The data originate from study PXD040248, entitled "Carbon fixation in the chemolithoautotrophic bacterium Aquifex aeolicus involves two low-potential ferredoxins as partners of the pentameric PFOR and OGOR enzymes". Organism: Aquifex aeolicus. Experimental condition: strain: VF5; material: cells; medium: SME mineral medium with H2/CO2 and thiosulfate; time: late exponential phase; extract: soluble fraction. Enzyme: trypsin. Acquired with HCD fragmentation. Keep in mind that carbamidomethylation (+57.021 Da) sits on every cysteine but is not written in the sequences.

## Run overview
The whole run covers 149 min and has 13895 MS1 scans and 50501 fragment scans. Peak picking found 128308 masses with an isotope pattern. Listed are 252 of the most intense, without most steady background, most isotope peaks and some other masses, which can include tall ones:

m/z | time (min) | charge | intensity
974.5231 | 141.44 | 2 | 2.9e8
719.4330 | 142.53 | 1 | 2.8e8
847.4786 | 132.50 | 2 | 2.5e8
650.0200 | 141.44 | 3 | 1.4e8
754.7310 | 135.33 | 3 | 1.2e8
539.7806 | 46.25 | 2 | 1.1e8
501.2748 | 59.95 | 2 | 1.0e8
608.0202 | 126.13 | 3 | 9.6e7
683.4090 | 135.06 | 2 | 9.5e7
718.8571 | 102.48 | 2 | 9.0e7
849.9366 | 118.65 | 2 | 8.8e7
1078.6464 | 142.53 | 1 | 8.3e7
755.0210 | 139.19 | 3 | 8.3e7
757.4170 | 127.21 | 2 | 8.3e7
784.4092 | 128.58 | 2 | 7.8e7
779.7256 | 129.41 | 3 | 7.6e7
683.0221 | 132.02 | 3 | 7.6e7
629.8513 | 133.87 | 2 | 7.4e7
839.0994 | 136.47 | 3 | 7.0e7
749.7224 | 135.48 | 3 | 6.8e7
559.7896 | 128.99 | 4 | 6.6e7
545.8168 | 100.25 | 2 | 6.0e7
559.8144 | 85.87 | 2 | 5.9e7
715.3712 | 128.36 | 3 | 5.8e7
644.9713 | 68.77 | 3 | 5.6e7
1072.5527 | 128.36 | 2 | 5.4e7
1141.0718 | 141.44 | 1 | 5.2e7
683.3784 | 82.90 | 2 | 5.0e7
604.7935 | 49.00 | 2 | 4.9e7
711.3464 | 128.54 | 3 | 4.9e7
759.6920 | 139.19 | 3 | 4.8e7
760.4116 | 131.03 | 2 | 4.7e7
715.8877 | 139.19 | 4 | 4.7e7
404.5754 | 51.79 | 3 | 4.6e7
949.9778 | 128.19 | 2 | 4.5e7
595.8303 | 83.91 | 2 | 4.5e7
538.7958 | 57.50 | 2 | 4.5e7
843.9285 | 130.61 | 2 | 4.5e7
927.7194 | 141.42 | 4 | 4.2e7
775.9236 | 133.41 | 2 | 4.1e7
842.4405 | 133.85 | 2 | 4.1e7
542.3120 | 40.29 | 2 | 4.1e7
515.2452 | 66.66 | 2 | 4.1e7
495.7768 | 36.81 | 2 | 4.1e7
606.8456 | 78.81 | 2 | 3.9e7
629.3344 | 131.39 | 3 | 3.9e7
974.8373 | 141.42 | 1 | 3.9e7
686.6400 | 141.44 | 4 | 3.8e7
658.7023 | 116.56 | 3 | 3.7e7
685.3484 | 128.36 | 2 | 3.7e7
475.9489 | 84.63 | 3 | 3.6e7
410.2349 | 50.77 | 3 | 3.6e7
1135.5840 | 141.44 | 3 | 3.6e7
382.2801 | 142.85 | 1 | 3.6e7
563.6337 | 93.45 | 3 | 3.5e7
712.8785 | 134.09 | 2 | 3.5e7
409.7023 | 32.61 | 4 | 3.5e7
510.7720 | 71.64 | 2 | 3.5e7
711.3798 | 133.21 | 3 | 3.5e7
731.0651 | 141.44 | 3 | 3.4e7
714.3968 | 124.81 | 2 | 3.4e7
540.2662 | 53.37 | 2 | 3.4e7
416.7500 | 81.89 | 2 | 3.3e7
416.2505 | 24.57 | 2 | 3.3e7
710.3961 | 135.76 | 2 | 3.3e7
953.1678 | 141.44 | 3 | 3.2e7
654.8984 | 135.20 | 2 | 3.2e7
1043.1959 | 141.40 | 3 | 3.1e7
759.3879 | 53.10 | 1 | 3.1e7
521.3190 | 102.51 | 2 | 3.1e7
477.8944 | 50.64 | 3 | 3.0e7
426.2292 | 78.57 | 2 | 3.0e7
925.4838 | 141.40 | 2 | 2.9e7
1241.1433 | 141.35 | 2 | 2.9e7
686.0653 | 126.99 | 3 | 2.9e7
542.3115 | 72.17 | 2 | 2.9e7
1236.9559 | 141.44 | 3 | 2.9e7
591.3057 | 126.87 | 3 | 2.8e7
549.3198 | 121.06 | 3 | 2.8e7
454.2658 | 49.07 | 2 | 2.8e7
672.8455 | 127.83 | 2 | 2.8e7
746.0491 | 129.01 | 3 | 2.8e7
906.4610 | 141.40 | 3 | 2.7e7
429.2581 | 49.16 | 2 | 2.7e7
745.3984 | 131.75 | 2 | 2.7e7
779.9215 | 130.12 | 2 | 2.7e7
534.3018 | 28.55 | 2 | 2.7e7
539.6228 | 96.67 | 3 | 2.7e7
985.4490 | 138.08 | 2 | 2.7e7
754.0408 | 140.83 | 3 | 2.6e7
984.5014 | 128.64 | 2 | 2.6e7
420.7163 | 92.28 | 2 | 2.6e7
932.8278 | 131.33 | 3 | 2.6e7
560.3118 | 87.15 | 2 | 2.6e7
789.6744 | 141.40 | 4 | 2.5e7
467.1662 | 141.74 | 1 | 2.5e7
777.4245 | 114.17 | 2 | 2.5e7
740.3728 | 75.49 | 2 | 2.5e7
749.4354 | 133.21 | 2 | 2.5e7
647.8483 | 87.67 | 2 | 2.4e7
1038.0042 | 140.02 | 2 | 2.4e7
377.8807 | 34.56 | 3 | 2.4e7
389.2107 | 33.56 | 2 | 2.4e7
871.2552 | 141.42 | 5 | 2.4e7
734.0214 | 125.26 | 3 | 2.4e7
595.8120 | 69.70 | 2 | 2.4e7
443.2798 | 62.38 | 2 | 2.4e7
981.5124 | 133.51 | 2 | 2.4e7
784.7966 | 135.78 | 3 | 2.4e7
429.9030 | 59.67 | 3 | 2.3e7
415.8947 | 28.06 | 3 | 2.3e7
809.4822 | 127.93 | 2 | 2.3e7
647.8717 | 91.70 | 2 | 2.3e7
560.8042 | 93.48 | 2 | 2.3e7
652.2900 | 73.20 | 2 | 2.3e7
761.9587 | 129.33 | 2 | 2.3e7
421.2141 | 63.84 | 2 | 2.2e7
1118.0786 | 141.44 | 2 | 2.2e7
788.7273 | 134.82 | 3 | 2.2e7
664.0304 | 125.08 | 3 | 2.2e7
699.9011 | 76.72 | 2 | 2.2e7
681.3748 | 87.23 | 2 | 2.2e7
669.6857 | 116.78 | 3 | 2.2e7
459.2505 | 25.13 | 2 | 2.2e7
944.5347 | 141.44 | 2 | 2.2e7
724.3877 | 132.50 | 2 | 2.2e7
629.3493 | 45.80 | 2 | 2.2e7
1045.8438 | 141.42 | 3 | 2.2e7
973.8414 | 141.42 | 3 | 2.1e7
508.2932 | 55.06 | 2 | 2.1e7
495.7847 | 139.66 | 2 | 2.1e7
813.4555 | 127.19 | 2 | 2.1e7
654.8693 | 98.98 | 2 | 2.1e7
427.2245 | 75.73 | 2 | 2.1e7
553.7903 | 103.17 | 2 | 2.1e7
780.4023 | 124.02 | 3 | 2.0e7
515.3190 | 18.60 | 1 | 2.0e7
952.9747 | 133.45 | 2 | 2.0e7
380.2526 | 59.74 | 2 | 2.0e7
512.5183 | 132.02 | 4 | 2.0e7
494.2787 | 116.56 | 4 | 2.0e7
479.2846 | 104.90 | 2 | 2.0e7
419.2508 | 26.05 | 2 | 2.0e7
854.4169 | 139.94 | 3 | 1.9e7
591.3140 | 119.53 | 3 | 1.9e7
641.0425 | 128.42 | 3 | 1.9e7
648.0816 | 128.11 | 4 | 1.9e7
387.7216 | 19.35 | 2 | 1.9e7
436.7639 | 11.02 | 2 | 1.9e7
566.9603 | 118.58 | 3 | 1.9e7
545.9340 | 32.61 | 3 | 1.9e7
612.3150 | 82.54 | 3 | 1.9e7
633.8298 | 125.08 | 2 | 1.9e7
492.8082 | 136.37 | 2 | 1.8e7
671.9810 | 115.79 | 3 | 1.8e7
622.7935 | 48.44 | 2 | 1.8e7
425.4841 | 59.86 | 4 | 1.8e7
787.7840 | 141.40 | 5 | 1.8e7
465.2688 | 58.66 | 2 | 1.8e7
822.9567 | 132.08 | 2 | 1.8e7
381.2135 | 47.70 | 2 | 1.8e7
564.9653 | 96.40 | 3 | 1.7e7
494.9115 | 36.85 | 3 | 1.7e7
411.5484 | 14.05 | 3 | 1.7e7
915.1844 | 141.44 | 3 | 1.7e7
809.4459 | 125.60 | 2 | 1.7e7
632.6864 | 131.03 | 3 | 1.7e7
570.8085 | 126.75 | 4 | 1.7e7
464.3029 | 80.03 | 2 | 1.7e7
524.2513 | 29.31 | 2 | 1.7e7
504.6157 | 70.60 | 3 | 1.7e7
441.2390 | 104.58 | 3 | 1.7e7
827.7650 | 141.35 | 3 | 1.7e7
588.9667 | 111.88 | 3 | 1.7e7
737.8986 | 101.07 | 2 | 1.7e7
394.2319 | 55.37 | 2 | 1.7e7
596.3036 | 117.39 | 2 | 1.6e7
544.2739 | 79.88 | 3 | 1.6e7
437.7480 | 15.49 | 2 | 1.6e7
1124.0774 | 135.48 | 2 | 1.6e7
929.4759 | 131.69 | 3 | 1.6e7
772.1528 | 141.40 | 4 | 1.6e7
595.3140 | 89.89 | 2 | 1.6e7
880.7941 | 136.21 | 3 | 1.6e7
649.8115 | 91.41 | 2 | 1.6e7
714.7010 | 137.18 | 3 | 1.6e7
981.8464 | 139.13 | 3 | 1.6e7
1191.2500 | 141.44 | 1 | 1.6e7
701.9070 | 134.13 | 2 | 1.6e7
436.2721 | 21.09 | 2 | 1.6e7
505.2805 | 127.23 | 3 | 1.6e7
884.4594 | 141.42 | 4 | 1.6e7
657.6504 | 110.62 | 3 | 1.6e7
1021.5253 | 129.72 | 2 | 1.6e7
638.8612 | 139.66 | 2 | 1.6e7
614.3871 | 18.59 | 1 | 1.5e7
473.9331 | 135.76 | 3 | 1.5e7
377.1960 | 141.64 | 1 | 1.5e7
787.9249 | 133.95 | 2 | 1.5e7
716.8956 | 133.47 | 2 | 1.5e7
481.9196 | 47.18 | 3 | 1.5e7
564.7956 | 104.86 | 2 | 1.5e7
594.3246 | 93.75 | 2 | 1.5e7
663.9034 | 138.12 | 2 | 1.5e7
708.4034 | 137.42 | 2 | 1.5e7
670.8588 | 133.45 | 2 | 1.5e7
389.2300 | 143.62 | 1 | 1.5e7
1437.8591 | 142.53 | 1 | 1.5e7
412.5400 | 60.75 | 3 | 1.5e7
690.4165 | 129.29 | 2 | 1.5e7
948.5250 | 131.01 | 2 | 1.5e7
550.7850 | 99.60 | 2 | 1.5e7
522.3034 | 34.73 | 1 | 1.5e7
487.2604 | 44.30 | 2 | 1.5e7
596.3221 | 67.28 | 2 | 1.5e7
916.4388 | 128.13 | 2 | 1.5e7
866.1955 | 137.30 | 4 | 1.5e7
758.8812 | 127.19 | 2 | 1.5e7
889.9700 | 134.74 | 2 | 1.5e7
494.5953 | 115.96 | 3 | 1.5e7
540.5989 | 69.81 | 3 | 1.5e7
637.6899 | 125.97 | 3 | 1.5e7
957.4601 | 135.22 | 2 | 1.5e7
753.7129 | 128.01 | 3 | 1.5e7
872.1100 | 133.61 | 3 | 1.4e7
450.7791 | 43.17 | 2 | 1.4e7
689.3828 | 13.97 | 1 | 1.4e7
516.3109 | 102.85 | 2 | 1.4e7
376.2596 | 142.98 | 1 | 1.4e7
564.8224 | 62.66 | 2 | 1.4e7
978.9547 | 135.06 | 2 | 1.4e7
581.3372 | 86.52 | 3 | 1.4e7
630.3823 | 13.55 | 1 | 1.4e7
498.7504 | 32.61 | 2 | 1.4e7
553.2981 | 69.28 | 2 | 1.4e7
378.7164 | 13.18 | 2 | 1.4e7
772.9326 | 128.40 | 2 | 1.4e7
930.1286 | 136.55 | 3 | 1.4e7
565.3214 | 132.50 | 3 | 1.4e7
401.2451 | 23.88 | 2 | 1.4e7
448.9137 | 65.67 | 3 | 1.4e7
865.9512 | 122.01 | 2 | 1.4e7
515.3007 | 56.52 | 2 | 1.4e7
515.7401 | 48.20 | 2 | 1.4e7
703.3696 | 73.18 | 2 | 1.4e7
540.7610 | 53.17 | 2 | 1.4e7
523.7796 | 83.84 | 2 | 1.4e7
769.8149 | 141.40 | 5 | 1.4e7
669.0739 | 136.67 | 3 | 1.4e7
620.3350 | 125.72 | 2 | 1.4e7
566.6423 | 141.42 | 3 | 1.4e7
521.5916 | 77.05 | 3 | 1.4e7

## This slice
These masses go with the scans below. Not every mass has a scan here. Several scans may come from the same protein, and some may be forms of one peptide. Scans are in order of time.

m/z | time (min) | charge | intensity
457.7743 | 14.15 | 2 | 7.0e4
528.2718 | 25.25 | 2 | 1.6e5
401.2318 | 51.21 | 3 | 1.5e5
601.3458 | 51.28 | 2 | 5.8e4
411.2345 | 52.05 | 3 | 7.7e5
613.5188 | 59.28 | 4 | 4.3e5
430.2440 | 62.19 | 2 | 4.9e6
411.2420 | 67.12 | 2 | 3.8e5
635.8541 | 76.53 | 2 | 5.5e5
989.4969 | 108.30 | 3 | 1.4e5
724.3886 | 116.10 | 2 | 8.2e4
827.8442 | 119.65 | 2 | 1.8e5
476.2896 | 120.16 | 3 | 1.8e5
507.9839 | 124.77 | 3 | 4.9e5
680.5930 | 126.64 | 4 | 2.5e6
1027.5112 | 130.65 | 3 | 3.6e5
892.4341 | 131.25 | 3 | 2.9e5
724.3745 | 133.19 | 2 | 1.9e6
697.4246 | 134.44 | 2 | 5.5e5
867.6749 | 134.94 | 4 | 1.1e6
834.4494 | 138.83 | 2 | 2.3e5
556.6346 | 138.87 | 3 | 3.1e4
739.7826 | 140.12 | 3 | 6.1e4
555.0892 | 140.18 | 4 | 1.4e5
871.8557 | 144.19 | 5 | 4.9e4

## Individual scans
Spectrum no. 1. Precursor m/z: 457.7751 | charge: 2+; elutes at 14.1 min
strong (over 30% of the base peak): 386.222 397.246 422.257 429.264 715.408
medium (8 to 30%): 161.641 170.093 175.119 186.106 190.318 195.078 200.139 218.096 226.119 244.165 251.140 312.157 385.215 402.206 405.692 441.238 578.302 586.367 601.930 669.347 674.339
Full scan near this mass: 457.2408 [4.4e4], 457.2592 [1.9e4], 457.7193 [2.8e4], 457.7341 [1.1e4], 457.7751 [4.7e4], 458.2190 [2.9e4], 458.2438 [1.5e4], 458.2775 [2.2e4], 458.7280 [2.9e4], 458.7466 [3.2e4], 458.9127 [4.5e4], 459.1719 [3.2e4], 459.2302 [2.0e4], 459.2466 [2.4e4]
Candidate: AKEQGLIR
Estimated confidence: 85%
Next best: something unlisted (15%)
Interpreted peaks: 175.119 = y(1), 200.139 = b(2), 312.157 = b(3)-NH3, 422.257 = y(7)^2, 586.367 = y(5), 715.408 = y(6)

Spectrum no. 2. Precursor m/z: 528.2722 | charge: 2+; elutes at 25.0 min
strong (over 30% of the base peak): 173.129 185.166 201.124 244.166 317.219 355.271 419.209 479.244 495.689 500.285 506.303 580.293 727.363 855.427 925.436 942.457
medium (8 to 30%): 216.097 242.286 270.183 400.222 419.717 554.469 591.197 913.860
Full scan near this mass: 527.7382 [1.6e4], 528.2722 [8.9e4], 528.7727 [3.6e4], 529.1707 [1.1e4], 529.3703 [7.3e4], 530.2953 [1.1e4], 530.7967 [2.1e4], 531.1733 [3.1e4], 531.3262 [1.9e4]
Candidate: ISQFTSGTSK
Estimated confidence: 99%
Next best: nothing close
Interpreted peaks: 173.129 = a(2), 201.124 = b(2), 216.097 = SQ internal, 419.209 = y(8)-H2O^2, 479.244 = y(5), 580.293 = y(6), 727.363 = y(7), 855.427 = y(8), 925.436 = y(9)-NH3, 942.457 = y(9)

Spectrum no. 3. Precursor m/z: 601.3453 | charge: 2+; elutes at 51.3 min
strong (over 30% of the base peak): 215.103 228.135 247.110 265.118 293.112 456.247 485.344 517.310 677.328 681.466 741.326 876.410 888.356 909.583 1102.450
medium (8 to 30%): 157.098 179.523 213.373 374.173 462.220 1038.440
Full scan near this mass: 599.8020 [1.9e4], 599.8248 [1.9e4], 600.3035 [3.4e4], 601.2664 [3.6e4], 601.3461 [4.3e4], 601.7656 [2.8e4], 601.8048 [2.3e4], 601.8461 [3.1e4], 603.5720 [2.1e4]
Candidate: EYVEPVPIKK
Estimated confidence: 90%
Next best: nothing close
Interpreted peaks: 265.118 = a(2), 293.112 = b(2), 374.173 = b(3)-H2O, 485.344 = y(4), 681.466 = y(6), 909.583 = y(8)

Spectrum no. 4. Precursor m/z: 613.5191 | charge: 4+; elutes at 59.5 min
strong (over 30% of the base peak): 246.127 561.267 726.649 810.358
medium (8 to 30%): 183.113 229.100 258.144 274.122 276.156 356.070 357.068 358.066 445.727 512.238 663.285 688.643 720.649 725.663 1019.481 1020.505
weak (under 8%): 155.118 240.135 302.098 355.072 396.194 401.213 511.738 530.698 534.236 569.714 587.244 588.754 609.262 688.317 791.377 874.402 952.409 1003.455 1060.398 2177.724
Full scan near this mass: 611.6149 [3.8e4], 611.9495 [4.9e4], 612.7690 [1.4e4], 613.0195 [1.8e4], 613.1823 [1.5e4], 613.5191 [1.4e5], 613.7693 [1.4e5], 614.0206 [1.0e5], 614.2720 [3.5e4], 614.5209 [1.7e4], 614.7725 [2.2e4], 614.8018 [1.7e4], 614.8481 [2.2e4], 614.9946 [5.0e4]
Candidate: no confident match

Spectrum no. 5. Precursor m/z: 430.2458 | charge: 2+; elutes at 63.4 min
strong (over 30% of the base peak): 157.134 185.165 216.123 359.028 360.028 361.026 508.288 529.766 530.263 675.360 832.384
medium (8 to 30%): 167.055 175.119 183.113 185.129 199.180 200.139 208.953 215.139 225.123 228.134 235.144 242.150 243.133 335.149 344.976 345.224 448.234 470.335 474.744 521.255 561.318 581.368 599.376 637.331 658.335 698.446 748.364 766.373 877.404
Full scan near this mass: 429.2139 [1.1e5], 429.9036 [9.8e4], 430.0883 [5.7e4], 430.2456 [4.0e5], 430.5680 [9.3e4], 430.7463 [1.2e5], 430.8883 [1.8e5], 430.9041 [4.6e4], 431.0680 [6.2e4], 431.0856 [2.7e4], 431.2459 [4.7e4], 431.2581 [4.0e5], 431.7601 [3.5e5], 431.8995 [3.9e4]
Candidate: ALNLICR
Estimated confidence: 95%
Next best: nothing close
Interpreted peaks: 157.134 = a(2), 175.119 = y(1), 185.129 = b(2), 335.149 = y(2), 448.234 = y(3), 561.318 = y(4), 658.335 = y(5)-NH3, 675.360 = y(5)

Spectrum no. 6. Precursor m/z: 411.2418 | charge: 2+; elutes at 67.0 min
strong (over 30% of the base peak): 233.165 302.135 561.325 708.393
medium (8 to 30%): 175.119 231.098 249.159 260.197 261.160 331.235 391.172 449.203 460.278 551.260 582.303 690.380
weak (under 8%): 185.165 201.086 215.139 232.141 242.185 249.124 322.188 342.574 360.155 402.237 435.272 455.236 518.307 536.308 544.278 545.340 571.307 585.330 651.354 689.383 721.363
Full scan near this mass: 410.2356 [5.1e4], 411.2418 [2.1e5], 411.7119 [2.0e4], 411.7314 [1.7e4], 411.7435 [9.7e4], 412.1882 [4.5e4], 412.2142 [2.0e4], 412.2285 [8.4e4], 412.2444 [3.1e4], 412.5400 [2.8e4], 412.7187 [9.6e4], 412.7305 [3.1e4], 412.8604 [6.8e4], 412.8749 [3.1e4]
Candidate: LFTEALK
Estimated confidence: 99%
Next best: nothing close
Interpreted peaks: 201.086 = EA internal, 231.098 = TE internal, 233.165 = a(2), 242.185 = y(2)-H2O, 249.124 = FT internal, 260.197 = y(2), 261.160 = b(2), 302.135 = TEA internal, 331.235 = y(3), 402.237 = p-H2O^2, 449.203 = FTEA internal, 460.278 = y(4), 544.278 = b(5)-H2O, 561.325 = y(5), 690.380 = y(6)-H2O, 708.393 = y(6)

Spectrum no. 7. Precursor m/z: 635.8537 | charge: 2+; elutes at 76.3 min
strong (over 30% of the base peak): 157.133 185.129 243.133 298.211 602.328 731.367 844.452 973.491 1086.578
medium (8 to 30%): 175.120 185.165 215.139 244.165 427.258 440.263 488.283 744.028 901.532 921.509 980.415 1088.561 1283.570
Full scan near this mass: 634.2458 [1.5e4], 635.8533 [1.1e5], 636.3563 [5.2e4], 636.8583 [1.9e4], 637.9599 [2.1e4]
Candidate: AILELENQNVK
Estimated confidence: 99%
Next best: nothing close
Interpreted peaks: 157.133 = a(2), 185.129 = b(2), 215.139 = LE-CO internal, 243.133 = LE internal, 298.211 = b(3), 427.258 = b(4), 488.283 = y(4), 602.328 = y(5), 731.367 = y(6), 844.452 = y(7), 973.491 = y(8), 1086.578 = y(9)

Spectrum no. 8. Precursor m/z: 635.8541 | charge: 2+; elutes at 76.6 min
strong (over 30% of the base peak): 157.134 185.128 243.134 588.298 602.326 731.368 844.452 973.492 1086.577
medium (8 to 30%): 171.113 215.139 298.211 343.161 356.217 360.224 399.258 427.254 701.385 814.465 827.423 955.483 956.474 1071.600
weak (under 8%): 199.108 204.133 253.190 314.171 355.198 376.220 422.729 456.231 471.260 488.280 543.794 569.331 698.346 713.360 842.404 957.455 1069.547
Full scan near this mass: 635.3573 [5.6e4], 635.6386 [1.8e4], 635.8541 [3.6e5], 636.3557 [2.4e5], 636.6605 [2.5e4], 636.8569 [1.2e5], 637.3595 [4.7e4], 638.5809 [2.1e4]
The same precursor as scan 7 and at about the same time. Recurring here: that scan's b(3), b(4), y(4), y(5), y(6), y(7), y(8) and y(9).
Candidate: AILELENQNVK
Estimated confidence: 99%
Next best: nothing close
Interpreted peaks: 157.134 = a(2), 185.128 = b(2), 215.139 = LE-CO internal, 243.134 = LE internal, 298.211 = b(3), 356.217 = ILE internal, 360.224 = y(3), 399.258 = a(4), 422.729 = y(7)^2, 427.254 = b(4), 471.260 = y(4)-NH3, 488.280 = y(4), 543.794 = y(9)^2, 602.326 = y(5), 713.360 = y(6)-H2O, 731.368 = y(6), 827.423 = y(7)-NH3, 844.452 = y(7), 955.483 = y(8)-H2O, 956.474 = y(8)-NH3, 973.492 = y(8), 1069.547 = y(9)-NH3, 1086.577 = y(9)

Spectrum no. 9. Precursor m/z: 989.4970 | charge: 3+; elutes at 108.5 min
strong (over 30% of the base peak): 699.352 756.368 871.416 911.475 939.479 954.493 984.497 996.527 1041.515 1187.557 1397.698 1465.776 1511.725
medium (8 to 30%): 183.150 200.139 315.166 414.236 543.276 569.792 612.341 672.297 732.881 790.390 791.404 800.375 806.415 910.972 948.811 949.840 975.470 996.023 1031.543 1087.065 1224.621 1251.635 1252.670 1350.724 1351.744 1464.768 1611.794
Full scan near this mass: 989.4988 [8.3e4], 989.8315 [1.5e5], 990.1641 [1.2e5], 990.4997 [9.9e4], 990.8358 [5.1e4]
Candidate: no reliable match

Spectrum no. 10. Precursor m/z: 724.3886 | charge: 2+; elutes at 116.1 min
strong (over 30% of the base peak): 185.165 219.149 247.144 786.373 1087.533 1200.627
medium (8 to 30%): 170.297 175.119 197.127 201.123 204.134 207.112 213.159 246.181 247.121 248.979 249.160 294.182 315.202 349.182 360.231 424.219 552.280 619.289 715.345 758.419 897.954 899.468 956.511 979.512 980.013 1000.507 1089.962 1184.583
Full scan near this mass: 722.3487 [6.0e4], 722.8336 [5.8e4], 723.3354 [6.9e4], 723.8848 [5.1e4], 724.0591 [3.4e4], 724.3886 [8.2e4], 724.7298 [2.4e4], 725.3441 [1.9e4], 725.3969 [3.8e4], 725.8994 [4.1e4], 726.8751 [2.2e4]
Candidate: FVLSTIAYQGYGK selected as M+1
Estimated confidence: 99%
Next best: nothing close
Interpreted peaks: 185.165 = VL-CO internal, 201.123 = LS internal, 204.134 = y(2), 213.159 = VL internal, 219.149 = a(2), 247.144 = b(2), 360.231 = b(3), 424.219 = y(4), 552.280 = y(5), 715.345 = y(6), 786.373 = y(7), 899.468 = y(8), 1000.507 = y(9), 1087.533 = y(10), 1200.627 = y(11)

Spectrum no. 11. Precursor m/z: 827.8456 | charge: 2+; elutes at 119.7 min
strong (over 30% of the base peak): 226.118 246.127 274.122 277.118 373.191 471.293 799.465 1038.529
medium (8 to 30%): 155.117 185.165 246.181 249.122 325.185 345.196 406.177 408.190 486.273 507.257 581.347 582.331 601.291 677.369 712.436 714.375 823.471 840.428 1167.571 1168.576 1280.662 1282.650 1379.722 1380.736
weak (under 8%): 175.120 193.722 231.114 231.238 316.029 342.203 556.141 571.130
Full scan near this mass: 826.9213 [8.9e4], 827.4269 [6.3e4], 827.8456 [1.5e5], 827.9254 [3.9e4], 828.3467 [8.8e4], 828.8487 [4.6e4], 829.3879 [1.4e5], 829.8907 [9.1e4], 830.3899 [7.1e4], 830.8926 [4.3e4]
Candidate: no peptide assigned
Several fragments fit a peptide of similar m/z: CIVLEPTYGLVCTK [z=2] - 274.122 = b(2), 373.191 = b(3), 408.190 = y(3), 486.273 = b(4), 507.257 = y(4), 677.369 = y(6), 840.428 = y(7), 1038.529 = y(9), 1167.571 = y(10), 1280.662 = y(11), 1379.722 = y(12)

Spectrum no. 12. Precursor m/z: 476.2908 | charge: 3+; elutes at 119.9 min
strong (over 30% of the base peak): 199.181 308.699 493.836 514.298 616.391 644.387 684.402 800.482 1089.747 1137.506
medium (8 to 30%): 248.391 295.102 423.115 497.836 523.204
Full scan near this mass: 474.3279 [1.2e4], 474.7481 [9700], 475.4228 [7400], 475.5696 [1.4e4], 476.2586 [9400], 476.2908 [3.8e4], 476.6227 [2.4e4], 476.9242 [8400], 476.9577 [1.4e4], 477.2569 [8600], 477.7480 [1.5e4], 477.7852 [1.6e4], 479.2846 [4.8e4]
Candidate: GFRLGIVGLPNVGK
Estimated confidence: 90%
Next best: nothing close
Interpreted peaks: 514.298 = y(5), 616.391 = a(6), 644.387 = b(6), 684.402 = y(7), 800.482 = b(8)

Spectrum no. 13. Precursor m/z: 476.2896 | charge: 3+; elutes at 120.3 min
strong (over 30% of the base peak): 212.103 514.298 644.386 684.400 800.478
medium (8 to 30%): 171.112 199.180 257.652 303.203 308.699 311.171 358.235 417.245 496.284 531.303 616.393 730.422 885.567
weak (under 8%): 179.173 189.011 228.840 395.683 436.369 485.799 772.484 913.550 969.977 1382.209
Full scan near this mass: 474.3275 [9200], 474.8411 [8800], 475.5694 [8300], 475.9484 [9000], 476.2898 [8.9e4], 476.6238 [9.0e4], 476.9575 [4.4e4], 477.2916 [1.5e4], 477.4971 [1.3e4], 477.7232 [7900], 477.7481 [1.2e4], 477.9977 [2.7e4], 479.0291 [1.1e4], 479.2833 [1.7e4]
The same precursor as scan 12 and at about the same time. Recurring here: scan 12's b(6), b(8), y(5) and y(7).
Candidate: GFRLGIVGLPNVGK
Estimated confidence: 99%
Next best: nothing close
Interpreted peaks: 171.112 = LG internal, 212.103 = PN internal, 257.652 = y(5)^2, 303.203 = y(3), 311.171 = PNV internal, 417.245 = y(4), 514.298 = y(5), 531.303 = b(5), 616.393 = a(6), 644.386 = b(6), 684.400 = y(7), 772.484 = a(8), 800.478 = b(8), 885.567 = a(9), 913.550 = b(9)

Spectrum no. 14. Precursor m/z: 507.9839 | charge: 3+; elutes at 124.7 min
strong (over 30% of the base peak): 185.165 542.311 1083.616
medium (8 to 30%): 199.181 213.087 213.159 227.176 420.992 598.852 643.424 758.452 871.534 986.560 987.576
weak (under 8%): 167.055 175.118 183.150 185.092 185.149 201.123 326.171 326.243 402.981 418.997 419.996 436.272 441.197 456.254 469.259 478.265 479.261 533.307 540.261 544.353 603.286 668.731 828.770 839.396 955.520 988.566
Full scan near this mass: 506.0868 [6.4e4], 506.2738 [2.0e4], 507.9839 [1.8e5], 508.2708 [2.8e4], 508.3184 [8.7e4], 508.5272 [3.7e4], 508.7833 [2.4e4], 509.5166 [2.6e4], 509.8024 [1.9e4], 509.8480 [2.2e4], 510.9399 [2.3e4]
Candidate: VILLPDIDVQLRK
Estimated confidence: 99%
Next best: nothing close
Interpreted peaks: 185.092 = PD-CO internal, 185.165 = a(2), 199.181 = IL-CO internal, 213.087 = PD internal, 213.159 = b(2), 227.176 = IL internal, 326.171 = LPD internal, 326.243 = b(3), 436.272 = y(7)^2, 441.197 = PDID internal, 533.307 = y(9)-H2O^2, 542.311 = y(9)^2, 544.353 = y(4), 598.852 = y(10)^2, 643.424 = y(5), 758.452 = y(6), 871.534 = y(7), 986.560 = y(8), 1083.616 = y(9)

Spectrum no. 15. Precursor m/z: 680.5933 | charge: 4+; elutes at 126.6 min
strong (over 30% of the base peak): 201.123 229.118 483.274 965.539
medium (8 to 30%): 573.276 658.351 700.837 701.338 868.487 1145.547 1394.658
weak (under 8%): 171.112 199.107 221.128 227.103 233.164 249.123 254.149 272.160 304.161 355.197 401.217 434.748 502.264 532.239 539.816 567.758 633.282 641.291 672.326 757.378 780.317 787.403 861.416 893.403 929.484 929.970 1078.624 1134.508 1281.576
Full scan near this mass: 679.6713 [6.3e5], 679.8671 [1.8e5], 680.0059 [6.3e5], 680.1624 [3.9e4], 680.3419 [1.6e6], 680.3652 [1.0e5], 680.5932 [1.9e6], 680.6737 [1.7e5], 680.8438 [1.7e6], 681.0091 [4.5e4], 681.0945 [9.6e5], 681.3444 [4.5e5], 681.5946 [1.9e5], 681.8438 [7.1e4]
Candidate: unidentified

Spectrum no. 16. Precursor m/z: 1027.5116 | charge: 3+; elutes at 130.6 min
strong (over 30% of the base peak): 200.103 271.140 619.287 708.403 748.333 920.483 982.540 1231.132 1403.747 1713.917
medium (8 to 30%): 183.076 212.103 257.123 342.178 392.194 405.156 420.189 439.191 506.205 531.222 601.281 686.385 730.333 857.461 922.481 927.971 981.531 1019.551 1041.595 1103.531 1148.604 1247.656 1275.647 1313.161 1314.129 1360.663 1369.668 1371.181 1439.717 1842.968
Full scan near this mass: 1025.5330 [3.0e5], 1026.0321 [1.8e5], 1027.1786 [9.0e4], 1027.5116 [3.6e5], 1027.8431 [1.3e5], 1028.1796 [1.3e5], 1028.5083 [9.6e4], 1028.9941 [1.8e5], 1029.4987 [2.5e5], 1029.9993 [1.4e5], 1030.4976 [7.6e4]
Candidate: AQAANYPFCTIEPNVGVVEVPDERLYK selected as M+1
Estimated confidence: 90%
Next best: nothing close
Interpreted peaks: 183.076 = b(2)-NH3, 200.103 = b(2), 212.103 = PN internal, 257.123 = AAN internal, 271.140 = b(3), 342.178 = b(4), 405.156 = PFC internal, 420.189 = AANY internal, 439.191 = b(5)-NH3, 506.205 = PFCT internal, 601.281 = b(6)-H2O, 619.287 = b(6), 708.403 = y(5), 748.333 = PFCTIE internal, 857.461 = y(15)^2, 920.483 = y(7), 1019.551 = y(8), 1148.604 = y(9), 1231.132 = y(21)^2, 1247.656 = y(10), 1360.663 = y(23)-H2O^2, 1369.668 = y(23)^2, 1403.747 = y(12), 1713.917 = y(15), 1842.968 = y(16)

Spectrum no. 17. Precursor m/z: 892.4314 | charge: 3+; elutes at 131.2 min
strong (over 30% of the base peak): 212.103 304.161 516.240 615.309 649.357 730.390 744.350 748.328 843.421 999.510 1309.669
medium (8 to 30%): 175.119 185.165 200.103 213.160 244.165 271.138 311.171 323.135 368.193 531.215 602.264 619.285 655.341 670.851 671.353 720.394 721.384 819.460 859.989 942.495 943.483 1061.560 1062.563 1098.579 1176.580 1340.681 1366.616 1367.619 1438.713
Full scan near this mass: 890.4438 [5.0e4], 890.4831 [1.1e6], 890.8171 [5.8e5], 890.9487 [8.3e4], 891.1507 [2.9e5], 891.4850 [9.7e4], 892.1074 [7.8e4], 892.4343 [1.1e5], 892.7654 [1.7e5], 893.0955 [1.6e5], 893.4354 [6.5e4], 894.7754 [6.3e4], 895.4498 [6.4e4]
Candidate: AQAANYPFCTIEPNVGVVEVPDER
Estimated confidence: 99%
Next best: nothing close
Interpreted peaks: 175.119 = y(1), 200.103 = b(2), 212.103 = PN internal, 271.138 = b(3), 304.161 = y(2), 311.171 = PNV internal, 368.193 = PNVG internal, 516.240 = y(4), 615.309 = y(5), 619.285 = b(6), 655.341 = y(12)^2, 744.350 = y(6), 748.328 = PFCTIE internal, 843.421 = y(7), 942.495 = y(8), 999.510 = y(9), 1098.579 = y(10), 1309.669 = y(12), 1366.616 = b(12), 1367.619 = b(12) iso1, 1438.713 = y(13)

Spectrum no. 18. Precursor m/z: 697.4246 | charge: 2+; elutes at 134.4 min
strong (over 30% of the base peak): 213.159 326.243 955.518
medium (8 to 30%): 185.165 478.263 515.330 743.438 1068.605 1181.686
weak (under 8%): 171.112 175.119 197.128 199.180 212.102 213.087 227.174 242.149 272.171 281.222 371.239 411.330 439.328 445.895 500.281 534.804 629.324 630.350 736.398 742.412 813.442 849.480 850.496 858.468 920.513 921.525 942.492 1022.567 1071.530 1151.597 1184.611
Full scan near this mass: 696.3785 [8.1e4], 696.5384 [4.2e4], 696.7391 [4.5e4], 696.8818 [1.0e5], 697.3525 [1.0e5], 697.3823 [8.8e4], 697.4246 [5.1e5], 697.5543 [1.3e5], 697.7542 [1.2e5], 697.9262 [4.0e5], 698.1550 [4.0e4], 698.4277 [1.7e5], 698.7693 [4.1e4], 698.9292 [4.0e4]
Relative to scan 14, this peptide measures about 128.10 Da lighter. Recurring here: scan 14's b(2) and b(3). Shifted by that mass: that scan's y(5) to 515.330 (y(4) here), y(6) to 630.350 (y(5) here), y(7) to 743.438 (y(6) here), y(8) to 858.468 (y(7) here), y(9) to 955.518 (y(8) here).
Candidate: VILLPDIDVQLR
Estimated confidence: 99%
Next best: nothing close
Interpreted peaks: 175.119 = y(1), 185.165 = a(2), 199.180 = IL-CO internal, 213.087 = PD internal, 213.159 = b(2), 227.174 = IL internal, 242.149 = QL internal, 326.243 = b(3), 411.330 = a(4), 439.328 = b(4), 478.263 = y(8)^2, 515.330 = y(4), 534.804 = y(9)^2, 630.350 = y(5), 743.438 = y(6), 858.468 = y(7), 955.518 = y(8), 1068.605 = y(9), 1181.686 = y(10)

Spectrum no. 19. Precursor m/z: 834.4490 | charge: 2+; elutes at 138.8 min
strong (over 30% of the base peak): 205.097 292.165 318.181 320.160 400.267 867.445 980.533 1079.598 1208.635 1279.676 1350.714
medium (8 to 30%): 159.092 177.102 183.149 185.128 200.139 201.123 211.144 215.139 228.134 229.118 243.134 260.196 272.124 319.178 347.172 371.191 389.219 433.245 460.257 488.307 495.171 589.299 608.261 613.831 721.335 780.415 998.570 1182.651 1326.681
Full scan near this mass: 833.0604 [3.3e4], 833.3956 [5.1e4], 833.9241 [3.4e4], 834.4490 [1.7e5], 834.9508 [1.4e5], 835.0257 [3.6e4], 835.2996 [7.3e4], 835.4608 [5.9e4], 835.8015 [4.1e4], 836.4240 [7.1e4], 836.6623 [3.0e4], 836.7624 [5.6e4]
Candidate: GFIAAEVISYEDLIK
Estimated confidence: 99%
Next best: nothing close
Interpreted peaks: 177.102 = a(2), 185.128 = IA internal, 201.123 = IS internal, 205.097 = b(2), 229.118 = EV internal, 260.196 = y(2), 272.124 = AAE internal, 318.181 = b(3), 371.191 = AAEV internal, 389.219 = b(4), 460.257 = b(5), 488.307 = y(4), 495.171 = SYED internal, 589.299 = b(6), 780.415 = y(6), 867.445 = y(7), 980.533 = y(8), 1079.598 = y(9), 1208.635 = y(10), 1279.676 = y(11), 1350.714 = y(12)

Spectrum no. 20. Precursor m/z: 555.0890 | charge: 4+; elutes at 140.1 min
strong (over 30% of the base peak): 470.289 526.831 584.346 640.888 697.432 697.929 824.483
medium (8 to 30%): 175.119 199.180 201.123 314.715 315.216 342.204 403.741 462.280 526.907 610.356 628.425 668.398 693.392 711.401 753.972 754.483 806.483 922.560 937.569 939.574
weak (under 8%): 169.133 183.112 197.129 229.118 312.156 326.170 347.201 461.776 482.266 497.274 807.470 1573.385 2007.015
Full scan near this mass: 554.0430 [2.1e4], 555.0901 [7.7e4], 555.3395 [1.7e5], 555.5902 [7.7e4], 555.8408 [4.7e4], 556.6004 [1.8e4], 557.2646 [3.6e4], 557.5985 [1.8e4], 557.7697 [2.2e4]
Candidate: GVKPDITLLLDIPVDIALRR
Estimated confidence: 99%
Next best: nothing close
Interpreted peaks: 169.133 = PV-CO internal, 175.119 = y(1), 183.112 = b(4)-NH3^2, 197.129 = PV internal, 201.123 = DI-CO internal, 229.118 = DI internal, 312.156 = PVD internal, 314.715 = y(5)^2, 326.170 = PDI internal, 342.204 = LLD internal, 347.201 = b(7)-H2O^2, 403.741 = b(8)-H2O^2, 461.776 = y(8)-NH3^2, 470.289 = y(8)^2, 497.274 = b(5), 526.831 = y(9)^2, 584.346 = y(10)^2, 610.356 = b(6), 628.425 = y(5), 640.888 = y(11)^2, 693.392 = b(7)-H2O, 697.432 = y(12)^2, 697.929 = y(12)^2 iso1, 711.401 = b(7), 753.972 = y(13)^2, 806.483 = b(8)-H2O, 824.483 = b(8), 937.569 = b(9), 939.574 = y(8)

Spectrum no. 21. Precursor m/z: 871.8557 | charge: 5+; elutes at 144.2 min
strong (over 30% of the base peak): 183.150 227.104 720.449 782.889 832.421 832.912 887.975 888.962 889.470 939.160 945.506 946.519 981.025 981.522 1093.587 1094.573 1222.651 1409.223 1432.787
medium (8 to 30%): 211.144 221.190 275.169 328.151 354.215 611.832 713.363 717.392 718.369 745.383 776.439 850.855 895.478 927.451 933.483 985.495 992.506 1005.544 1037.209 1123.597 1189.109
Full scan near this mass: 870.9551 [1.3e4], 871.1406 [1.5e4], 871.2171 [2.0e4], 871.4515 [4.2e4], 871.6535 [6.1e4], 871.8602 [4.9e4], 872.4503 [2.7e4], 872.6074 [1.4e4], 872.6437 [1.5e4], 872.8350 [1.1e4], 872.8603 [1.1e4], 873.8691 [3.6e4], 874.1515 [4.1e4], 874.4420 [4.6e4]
Candidate: none found

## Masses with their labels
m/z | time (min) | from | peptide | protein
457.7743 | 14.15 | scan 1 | AKEQGLIR | ychF
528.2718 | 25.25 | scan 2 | ISQFTSGTSK | prc
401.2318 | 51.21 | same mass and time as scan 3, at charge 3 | EYVEPVPIKK | prc
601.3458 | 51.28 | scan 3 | EYVEPVPIKK | prc
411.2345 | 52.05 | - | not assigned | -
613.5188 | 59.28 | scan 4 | not assigned | -
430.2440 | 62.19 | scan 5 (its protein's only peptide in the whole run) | ALNLICR | Nitronate monooxygenase (A0A7C5L2J6) (rests on one peptide)
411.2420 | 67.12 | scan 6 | LFTEALK | prc
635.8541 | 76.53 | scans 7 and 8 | AILELENQNVK | prc
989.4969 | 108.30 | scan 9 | not assigned | -
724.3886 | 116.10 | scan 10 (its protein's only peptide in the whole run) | FVLSTIAYQGYGK selected as M+1 | tmk (rests on one peptide)
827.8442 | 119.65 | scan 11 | not assigned | -
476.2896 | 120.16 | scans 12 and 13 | GFRLGIVGLPNVGK | ychF
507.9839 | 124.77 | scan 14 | VILLPDIDVQLRK | prc
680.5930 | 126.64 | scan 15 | not assigned | -
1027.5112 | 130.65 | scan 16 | AQAANYPFCTIEPNVGVVEVPDERLYK selected as M+1 | ychF
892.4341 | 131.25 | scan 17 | AQAANYPFCTIEPNVGVVEVPDER | ychF
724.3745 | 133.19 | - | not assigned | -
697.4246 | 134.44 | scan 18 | VILLPDIDVQLR | prc
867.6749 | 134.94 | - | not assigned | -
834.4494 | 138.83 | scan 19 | GFIAAEVISYEDLIK | ychF
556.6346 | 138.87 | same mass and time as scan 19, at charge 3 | GFIAAEVISYEDLIK | ychF
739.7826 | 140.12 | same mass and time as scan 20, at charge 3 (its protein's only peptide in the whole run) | GVKPDITLLLDIPVDIALRR | tmk (rests on one peptide)
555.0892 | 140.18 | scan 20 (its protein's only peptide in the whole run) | GVKPDITLLLDIPVDIALRR | tmk (rests on one peptide)
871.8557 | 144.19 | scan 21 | not assigned | -

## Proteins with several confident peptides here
- Scans 1, 12, 13, 16, 17 and 19: 5 peptides of Ribosome-binding ATPase YchF (ychF, O66865). These scans cover residues 2-15, 28-54, 322-336 and 343-350 of its 370 residues.
- Scans 2, 3, 6, 7, 8, 14 and 18: 6 peptides of Carboxyl-terminal protease (prc, O66985). These scans cover residues 38-44, 49-58, 198-207, 212-222 and 381-393 of its 408 residues.
- Scans 10 and 20: 2 peptides of Thymidylate kinase (tmk, O67099). These scans cover residues 91-103 and 120-139 of its 195 residues.